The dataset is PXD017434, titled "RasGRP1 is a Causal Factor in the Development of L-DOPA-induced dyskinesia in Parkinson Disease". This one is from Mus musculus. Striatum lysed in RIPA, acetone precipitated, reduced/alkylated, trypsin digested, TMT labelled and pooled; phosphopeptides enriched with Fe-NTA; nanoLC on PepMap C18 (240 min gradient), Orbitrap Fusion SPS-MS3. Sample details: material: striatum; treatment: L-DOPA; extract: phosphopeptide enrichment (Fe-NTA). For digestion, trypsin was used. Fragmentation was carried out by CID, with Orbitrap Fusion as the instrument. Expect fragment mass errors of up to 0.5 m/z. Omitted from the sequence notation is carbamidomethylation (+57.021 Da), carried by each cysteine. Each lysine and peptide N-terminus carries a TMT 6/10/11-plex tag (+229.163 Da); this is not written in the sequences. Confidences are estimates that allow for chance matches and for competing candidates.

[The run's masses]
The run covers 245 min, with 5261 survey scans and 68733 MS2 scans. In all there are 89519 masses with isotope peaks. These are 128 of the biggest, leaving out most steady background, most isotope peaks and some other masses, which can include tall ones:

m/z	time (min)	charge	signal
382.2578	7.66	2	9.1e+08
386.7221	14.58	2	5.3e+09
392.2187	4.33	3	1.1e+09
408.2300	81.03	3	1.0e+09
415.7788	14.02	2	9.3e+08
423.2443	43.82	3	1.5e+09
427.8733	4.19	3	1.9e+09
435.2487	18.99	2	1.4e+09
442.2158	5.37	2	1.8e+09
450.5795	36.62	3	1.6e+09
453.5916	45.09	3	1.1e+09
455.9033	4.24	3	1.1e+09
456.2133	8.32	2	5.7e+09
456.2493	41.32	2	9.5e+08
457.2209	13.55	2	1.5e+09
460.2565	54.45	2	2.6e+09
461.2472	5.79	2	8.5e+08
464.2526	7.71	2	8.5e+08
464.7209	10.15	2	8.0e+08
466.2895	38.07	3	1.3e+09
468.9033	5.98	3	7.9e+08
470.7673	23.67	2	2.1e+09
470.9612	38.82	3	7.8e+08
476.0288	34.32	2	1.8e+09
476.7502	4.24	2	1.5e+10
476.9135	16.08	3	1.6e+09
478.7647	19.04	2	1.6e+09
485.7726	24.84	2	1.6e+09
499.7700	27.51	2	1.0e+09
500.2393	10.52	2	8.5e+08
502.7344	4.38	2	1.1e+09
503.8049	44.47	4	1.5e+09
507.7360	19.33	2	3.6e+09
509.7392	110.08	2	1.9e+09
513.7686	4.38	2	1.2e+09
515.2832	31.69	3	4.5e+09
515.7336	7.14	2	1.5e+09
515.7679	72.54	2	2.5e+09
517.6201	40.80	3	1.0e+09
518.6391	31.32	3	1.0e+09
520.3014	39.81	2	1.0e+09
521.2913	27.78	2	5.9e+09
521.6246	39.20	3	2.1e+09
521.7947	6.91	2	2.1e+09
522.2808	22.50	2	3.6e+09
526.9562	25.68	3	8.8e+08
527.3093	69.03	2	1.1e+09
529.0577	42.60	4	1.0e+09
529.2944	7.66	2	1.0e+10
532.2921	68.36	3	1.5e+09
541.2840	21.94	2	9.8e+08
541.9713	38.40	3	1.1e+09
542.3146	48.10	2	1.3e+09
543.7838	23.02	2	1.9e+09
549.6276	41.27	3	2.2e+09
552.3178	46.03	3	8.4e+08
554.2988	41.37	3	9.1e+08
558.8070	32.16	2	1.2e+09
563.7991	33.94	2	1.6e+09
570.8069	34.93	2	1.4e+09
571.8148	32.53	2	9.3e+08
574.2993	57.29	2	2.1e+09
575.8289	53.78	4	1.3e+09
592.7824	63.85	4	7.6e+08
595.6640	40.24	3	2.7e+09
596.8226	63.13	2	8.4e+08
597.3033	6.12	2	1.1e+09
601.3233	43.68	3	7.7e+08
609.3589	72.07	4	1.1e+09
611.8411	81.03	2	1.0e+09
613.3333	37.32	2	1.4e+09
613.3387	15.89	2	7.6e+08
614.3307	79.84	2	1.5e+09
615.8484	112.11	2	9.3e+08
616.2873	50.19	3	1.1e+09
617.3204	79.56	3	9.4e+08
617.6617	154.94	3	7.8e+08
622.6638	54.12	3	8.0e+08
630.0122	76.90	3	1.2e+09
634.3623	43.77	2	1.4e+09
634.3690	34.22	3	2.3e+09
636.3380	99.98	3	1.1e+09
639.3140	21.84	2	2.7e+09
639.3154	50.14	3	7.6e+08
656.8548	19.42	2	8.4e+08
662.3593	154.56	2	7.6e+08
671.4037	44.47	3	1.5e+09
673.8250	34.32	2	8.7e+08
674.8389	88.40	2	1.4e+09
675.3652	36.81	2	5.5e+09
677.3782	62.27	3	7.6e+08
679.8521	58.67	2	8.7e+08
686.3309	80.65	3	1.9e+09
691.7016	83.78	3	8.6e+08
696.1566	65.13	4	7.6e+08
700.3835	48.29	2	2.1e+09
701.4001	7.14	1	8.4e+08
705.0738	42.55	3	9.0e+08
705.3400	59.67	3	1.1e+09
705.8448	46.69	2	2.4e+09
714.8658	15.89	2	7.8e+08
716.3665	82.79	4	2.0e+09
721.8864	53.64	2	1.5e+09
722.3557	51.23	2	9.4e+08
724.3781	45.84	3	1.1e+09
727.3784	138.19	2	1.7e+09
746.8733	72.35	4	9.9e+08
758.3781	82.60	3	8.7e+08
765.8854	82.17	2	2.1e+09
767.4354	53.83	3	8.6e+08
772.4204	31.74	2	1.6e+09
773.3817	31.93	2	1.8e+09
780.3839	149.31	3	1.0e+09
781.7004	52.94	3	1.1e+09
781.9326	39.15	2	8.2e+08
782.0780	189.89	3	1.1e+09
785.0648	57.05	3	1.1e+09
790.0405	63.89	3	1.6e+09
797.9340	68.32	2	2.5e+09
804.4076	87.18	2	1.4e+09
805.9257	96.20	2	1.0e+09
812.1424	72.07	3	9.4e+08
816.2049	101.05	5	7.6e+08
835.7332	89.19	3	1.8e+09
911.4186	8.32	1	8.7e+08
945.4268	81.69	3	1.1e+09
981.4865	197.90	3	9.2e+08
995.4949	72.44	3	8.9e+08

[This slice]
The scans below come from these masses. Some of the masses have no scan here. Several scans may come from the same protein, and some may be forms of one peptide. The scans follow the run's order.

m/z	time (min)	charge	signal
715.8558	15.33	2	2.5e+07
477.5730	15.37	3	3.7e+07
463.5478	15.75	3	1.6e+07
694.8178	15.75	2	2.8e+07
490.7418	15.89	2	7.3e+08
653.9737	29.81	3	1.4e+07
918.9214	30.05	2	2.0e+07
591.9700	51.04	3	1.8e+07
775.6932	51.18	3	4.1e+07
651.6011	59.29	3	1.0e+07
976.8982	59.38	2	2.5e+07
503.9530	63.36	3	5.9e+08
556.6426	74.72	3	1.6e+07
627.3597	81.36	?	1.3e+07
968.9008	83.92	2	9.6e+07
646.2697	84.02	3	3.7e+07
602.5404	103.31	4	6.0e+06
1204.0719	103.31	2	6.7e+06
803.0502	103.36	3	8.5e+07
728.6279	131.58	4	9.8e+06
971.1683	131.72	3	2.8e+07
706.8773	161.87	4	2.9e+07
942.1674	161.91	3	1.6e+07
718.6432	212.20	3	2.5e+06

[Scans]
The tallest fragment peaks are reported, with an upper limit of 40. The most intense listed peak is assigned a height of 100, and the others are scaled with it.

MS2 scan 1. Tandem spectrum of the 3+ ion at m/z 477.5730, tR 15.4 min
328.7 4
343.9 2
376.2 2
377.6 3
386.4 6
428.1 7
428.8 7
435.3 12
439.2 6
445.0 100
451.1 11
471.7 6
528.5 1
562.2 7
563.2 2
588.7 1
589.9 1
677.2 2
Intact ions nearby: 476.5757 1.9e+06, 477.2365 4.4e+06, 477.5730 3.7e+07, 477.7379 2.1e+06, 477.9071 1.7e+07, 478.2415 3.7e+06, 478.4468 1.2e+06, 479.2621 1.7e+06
Candidate: KS(ph)DGENSR (probable, 90%)
Source protein: IQ motif and Sec7 domain 2 (Iqsec2, A0A9L6KDT1)
Peak identities: 328.7: b2-H3PO4++, 377.6: b2++, 386.4: b3-H3PO4++, 435.3: b3++, 445.0: prec-H3PO4+++, 471.7: prec-H2O+++, 562.2: y5+, 563.2: y5+ isotope, 677.2: y6+

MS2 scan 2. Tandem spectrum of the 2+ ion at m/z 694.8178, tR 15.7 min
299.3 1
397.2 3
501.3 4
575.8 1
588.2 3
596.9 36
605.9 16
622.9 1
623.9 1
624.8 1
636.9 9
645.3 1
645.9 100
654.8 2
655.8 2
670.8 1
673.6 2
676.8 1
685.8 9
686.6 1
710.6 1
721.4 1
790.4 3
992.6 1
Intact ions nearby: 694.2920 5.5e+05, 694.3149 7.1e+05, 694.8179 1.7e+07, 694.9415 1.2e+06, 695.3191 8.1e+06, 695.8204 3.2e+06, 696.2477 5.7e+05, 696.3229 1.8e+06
Candidate: S(ph)PARS(ph)PATGR (probable, 90%)
Source protein: Hepatic and glial cell adhesion molecule (Hepacam, Q640R3)
Peak identities: 397.2: b1+, 501.3: y5+, 645.9: prec-H3PO4++, 685.8: prec-H2O++, 790.4: b5-H3PO4+

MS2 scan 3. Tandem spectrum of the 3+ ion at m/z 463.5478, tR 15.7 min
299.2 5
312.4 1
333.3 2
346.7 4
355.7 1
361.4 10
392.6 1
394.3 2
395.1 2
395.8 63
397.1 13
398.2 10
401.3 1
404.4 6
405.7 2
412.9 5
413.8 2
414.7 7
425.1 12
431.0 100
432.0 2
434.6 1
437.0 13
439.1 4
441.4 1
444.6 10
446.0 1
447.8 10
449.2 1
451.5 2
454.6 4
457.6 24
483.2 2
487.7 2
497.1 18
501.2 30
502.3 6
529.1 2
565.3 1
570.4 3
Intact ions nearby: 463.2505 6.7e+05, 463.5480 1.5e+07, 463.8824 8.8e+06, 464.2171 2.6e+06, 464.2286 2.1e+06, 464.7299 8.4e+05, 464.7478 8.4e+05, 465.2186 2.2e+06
Candidate: S(ph)PARS(ph)PATGR (confident, 98%)
Source protein: Hepatic and glial cell adhesion molecule (Hepacam, Q640R3)
Peak identities: 361.4: b4++, 395.8: b5-H3PO4++, 397.1: b1+, 412.9: y7++, 431.0: prec-H3PO4+++, 444.6: b5++ or b6-H3PO4++, 457.6: prec-H2O+++, 497.1: y9++, 501.2: y5+, 502.3: y5+ isotope

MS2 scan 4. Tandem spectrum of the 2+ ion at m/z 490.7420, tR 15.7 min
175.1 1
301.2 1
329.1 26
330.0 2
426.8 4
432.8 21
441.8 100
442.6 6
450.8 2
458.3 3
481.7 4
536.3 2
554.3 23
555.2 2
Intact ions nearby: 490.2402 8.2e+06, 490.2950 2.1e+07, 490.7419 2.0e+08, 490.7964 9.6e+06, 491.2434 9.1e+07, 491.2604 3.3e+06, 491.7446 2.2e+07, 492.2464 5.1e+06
Candidate: APSS(ph)PGR (likely, 80%); APS(ph)SPGR (unlikely, 15%)
Source protein: Hepatic and glial cell adhesion molecule (Hepacam, Q640R3)
Peak identities (first sequence): 175.1: y1+, 301.2: b1+, 329.1: y3+, 441.8: prec-H3PO4++, 481.7: prec-H2O++, 554.3: b4-H3PO4+, 555.2: b4-H3PO4+ isotope

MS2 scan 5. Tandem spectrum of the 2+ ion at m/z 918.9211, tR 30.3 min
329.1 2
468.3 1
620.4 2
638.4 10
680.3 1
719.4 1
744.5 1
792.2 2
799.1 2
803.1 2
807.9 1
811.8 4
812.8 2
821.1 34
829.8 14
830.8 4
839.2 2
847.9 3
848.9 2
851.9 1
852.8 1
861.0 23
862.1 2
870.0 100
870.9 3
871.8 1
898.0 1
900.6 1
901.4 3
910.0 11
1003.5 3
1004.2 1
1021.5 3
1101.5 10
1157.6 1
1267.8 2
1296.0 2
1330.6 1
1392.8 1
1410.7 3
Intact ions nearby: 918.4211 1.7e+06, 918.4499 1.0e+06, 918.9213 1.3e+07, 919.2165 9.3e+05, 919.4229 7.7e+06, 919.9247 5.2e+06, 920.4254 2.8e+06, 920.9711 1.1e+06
Candidate: THTS(ph)PPRAPSS(ph)PGR (likely, 65%); THTS(ph)PPRAPS(ph)SPGR (unlikely, 10%); THT(ph)SPPRAPSS(ph)PGR (unlikely, 5%); something unlisted (unlikely, 20%)
Source protein: Hepatic and glial cell adhesion molecule (Hepacam, Q640R3)
Peak identities (first sequence): 638.4: b4-H3PO4+, 870.0: prec-H3PO4++, 910.0: prec-H2O++, 1003.5: y10-H3PO4+, 1101.5: y10+, 1410.7: b11-H3PO4+

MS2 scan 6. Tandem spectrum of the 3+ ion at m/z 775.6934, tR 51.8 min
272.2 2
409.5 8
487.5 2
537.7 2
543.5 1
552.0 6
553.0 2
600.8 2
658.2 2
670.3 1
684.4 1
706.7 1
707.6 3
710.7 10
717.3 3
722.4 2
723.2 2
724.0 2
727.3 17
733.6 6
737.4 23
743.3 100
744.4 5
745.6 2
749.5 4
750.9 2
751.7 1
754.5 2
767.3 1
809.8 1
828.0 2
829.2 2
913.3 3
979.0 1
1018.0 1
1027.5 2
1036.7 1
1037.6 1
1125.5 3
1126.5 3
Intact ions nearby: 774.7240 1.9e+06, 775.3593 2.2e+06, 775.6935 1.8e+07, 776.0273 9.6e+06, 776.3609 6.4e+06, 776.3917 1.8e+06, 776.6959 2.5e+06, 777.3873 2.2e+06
Candidate: DKDSS(ph)EPDENPATEPR (possible, 50%); DKDS(ph)SEPDENPATEPR (possible, 40%)
Source protein: Hepatic and glial cell adhesion molecule (Hepacam, Q640R3)
Peak identities (first sequence): 409.5: b3++, 487.5: b5-H3PO4++, 552.0: b6-H3PO4++, 722.4: b9-H3PO4++, 743.3: prec-H3PO4+++, 828.0: b11-H3PO4++, 913.3: y8+, 1125.5: y10+

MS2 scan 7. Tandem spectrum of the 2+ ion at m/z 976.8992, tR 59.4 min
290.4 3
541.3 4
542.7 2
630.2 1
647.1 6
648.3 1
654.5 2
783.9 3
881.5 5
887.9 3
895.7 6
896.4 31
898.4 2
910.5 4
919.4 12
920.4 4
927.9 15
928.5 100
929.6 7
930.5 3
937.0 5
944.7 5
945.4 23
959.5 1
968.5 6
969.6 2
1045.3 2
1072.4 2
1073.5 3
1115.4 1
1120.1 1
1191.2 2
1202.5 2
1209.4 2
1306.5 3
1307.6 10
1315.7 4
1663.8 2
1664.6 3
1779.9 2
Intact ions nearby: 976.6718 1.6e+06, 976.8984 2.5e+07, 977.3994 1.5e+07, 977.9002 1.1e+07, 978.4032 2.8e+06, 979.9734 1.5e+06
Candidate: QNS(ph)LEYM(ox)DQNDDR (probable, 90%)
Source protein: Hepatic and glial cell adhesion molecule (Hepacam, Q640R3)
Peak identities: 290.4: y2+, 541.3: b3-H3PO4+, 630.2: y5-NH3+, 647.1: y5+, 648.3: y5+ isotope, 654.5: b4-H3PO4+, 881.5: b5+, 927.9: prec-H3PO4++, 1072.4: y8+, 1306.5: b8+, 1663.8: b11+

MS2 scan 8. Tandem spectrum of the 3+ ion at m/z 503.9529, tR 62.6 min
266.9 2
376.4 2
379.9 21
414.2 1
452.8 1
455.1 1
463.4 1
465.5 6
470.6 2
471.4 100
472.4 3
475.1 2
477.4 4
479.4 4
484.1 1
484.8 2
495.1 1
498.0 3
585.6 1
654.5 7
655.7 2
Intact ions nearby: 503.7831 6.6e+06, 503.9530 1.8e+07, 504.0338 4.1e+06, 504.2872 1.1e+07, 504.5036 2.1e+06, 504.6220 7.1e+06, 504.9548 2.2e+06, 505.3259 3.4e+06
Candidate: not identified

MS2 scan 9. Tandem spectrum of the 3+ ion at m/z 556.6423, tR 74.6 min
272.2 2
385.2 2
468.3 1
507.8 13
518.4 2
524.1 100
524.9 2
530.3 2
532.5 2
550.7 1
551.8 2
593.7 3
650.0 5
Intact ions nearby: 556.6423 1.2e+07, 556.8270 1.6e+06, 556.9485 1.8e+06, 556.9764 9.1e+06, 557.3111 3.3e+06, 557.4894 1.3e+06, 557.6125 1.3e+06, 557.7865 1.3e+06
Candidate: LKSEADT(ph)LPR (likely, 80%); LKS(ph)EADTLPR (unlikely, 10%)
Source protein: Hepatic and glial cell adhesion molecule (Hepacam, Q640R3)
Peak identities (first sequence): 468.3: y4-H3PO4+, 524.1: prec-H3PO4+++, 593.7: b7-H3PO4++, 650.0: b8-H3PO4++

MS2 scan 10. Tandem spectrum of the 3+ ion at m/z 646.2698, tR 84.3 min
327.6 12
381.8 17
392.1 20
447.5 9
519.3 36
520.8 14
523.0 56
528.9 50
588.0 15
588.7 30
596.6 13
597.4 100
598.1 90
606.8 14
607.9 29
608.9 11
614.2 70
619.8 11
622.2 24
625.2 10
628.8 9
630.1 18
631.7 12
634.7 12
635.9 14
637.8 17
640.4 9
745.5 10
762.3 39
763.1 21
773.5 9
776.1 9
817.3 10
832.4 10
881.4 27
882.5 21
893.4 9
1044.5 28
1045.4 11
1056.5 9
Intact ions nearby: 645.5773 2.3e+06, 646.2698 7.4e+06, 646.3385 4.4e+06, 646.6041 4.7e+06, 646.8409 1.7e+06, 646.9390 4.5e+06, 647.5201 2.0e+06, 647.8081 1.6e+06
Candidate: QNS(ph)LEYMDQNDDR (probable, 90%)
Source protein: Hepatic and glial cell adhesion molecule (Hepacam, Q640R3)
Peak identities: 381.8: y6++, 447.5: y7++, 519.3: y4+, 523.0: b6++, 528.9: y8++, 588.7: b7++, 622.2: b3-NH3+, 640.4: prec-H2O+++, 762.3: y6+, 881.4: b5+, 893.4: y7+, 1044.5: b6+, 1045.4: b6+ isotope, 1056.5: y8+

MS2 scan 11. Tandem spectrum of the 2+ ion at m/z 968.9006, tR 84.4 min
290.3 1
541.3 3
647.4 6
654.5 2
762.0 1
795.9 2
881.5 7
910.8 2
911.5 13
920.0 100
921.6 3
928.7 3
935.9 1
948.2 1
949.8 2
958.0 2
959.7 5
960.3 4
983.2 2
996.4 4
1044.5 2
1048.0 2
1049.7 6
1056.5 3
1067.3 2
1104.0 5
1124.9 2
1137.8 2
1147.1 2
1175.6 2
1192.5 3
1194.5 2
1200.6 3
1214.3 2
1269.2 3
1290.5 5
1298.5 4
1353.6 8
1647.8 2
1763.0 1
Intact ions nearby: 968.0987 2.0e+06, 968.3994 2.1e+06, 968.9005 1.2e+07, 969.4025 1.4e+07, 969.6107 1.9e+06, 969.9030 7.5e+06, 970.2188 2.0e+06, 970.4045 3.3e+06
The same neutral mass as scan 10, at another charge and at about the same time. The peaks in common include that scan's b5+, b6+ and y8+.
Candidate: QNS(ph)LEYMDQNDDR (confident, 99%)
Source protein: Hepatic and glial cell adhesion molecule (Hepacam, Q640R3)
Peak identities: 290.3: y2+, 541.3: b3-H3PO4+, 647.4: y5+, 654.5: b4-H3PO4+, 881.5: b5+, 920.0: prec-H3PO4++, 1044.5: b6+, 1056.5: y8+, 1175.6: b7+, 1192.5: b8-H3PO4+, 1290.5: b8+, 1298.5: y10+, 1647.8: b11+

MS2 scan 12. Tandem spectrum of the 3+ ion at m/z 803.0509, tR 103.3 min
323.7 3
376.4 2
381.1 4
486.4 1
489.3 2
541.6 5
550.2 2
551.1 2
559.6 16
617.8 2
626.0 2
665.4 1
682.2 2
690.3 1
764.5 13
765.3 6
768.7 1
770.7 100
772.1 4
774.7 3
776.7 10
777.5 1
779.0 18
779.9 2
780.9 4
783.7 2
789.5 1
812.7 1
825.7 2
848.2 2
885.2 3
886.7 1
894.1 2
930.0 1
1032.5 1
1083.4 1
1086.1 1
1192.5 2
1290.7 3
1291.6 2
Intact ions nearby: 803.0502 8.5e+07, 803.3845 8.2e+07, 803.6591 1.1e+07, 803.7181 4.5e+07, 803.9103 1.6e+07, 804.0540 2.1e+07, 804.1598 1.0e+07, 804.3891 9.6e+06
Candidate: QNS(ph)LEYMDQNDDRLK (probable, 95%)
Source protein: Hepatic and glial cell adhesion molecule (Hepacam, Q640R3)
Peak identities: 376.4: y1+, 381.1: y4++, 559.6: y7++, 682.2: y9++, 770.7: prec-H3PO4+++, 885.2: y12++, 1192.5: b8-H3PO4+, 1290.7: b8+, 1291.6: b8+ isotope

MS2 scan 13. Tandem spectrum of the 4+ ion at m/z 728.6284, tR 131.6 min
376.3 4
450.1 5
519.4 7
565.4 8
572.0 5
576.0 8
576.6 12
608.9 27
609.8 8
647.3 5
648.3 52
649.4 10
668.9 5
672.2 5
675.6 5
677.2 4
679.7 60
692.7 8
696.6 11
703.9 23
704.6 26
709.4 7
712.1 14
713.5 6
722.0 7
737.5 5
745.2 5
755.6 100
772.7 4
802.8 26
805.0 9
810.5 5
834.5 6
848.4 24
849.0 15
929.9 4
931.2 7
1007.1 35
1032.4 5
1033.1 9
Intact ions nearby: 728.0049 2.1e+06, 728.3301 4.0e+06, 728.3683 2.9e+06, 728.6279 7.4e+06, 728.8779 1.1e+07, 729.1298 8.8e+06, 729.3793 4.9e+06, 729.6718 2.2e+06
Candidate: STTEPGPPGYSVSPPVPGRS(ph)PGLPIR (probable, 85%); STTEPGPPGYSVS(ph)PPVPGRSPGLPIR (unlikely, 5%)
Source protein: Hepatic and glial cell adhesion molecule (Hepacam, Q640R3)
Peak identities (first sequence): 519.4: b3+, 608.9: b10++, 648.3: b4+, 649.4: b4+ isotope, 704.6: prec-H3PO4++++, 712.1: y13++, 755.6: y14++, 802.8: b6+, 805.0: y15++, 848.4: y16++, 1007.1: y19++

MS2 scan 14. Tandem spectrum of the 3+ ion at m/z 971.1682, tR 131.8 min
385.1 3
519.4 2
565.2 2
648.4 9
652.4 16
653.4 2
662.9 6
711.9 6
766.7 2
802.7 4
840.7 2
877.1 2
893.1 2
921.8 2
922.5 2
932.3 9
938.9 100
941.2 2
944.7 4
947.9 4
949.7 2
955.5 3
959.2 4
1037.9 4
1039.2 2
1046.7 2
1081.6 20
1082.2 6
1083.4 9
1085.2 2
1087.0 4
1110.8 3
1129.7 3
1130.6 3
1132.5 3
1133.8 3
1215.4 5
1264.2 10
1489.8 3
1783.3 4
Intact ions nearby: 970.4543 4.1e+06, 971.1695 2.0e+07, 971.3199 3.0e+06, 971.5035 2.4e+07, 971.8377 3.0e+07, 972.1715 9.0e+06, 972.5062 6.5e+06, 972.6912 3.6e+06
Same neutral mass as scan 13, in a different charge state and at about the same time. Shared peaks include scan 13's b3+, b4+ and y13++.
Candidate: STTEPGPPGYSVSPPVPGRS(ph)PGLPIR (probable, 90%)
Source protein: Hepatic and glial cell adhesion molecule (Hepacam, Q640R3)
Peak identities: 519.4: b3+, 648.4: b4+, 652.4: y6+, 653.4: y6+ isotope, 662.9: y13-H3PO4++, 711.9: y13++, 938.9: prec-H3PO4+++, 949.7: y18-H2O++, 1046.7: y20-H2O++, 1081.6: b20-H3PO4++, 1129.7: y10+, 1132.5: y22++, 1215.4: b23-H3PO4++, 1264.2: b23++, 1489.8: b13+

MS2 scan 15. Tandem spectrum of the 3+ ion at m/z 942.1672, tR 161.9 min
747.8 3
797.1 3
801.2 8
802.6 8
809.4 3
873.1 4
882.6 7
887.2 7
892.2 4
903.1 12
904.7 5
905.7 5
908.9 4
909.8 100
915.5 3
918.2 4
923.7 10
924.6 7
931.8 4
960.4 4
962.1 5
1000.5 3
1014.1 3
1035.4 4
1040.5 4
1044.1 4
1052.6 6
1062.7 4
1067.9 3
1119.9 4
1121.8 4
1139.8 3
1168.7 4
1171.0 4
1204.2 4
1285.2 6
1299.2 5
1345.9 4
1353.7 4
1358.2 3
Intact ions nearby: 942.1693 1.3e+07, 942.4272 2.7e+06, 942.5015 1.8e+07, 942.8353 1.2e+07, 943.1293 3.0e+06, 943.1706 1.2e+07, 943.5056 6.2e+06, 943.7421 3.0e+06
Candidate: LKIS(ph)PEQHWDFTAEDLK (probable, 90%)
Source protein: Dual specificity mitogen-activated protein kinase kinase 4 (Map2k4, P47809)
Peak identities: 882.6: b4-H3PO4+, 887.2: b10++, 909.8: prec-H3PO4+++, 962.1: b12-H3PO4++, 1014.1: y15-H3PO4++, 1052.6: y7+, 1119.9: b15-H3PO4++, 1168.7: b15++, 1353.7: y9+

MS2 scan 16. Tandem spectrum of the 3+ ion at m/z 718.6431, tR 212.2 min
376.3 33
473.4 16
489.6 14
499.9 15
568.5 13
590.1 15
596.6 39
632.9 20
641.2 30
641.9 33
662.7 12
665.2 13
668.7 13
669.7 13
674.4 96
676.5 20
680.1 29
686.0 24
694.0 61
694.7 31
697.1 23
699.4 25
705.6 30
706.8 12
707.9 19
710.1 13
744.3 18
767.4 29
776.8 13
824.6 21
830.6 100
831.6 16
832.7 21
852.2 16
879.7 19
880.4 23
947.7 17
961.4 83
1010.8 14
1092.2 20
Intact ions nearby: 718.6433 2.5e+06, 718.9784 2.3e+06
Candidate: ILDQMPAT(ph)PSS(ph)PMYVD (possible, 50%); ILDQMPAT(ph)PS(ph)SPMYVD (unlikely, 5%); something unlisted (possible, 45%)
Source protein: Dual specificity mitogen-activated protein kinase kinase 4 (Map2k4, P47809), if the peptide is right
Peak identities (first sequence): 590.1: b9-H3PO4++ or b8++, 686.0: prec-H3PO4+++, 699.4: b4+, 830.6: b5+, 831.6: b5+ isotope, 961.4: b14++

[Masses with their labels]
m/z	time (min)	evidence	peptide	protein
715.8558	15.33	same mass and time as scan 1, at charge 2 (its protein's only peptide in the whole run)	KS(ph)DGENSR	Iqsec2 (rests on one peptide)
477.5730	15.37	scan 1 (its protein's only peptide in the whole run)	KS(ph)DGENSR	Iqsec2 (rests on one peptide)
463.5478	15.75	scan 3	S(ph)PARS(ph)PATGR	Hepacam
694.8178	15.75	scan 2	S(ph)PARS(ph)PATGR	Hepacam
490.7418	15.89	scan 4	APSS(ph)PGR (site uncertain)	Hepacam
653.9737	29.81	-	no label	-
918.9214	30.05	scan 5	THTS(ph)PPRAPSS(ph)PGR (site uncertain)	Hepacam
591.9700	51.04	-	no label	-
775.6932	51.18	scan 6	DKDSS(ph)EPDENPATEPR (site uncertain)	Hepacam
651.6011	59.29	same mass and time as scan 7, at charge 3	QNS(ph)LEYM(ox)DQNDDR	Hepacam
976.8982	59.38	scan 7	QNS(ph)LEYM(ox)DQNDDR	Hepacam
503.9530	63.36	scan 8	no label	-
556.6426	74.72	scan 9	LKSEADT(ph)LPR (site uncertain)	Hepacam
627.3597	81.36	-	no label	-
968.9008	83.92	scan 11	QNS(ph)LEYMDQNDDR	Hepacam
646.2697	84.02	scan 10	QNS(ph)LEYMDQNDDR	Hepacam
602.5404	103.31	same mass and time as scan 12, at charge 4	QNS(ph)LEYMDQNDDRLK	Hepacam
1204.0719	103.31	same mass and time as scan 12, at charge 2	QNS(ph)LEYMDQNDDRLK	Hepacam
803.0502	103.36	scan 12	QNS(ph)LEYMDQNDDRLK	Hepacam
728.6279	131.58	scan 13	STTEPGPPGYSVSPPVPGRS(ph)PGLPIR (site uncertain)	Hepacam
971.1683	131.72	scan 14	STTEPGPPGYSVSPPVPGRS(ph)PGLPIR	Hepacam
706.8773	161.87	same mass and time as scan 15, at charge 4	LKIS(ph)PEQHWDFTAEDLK	Map2k4
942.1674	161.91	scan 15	LKIS(ph)PEQHWDFTAEDLK	Map2k4
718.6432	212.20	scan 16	ILDQMPAT(ph)PSS(ph)PMYVD (only a guess)	Map2k4, if the peptide is right

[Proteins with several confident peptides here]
- Scans 2, 3, 4, 5, 6, 7, 9, 10, 11, 12, 13 and 14: 8 peptides of Hepatic and glial cell adhesion molecule (Hepacam, Q640R3). These scans cover residues 278-300, 317-358 and 366-389 of its 418 residues.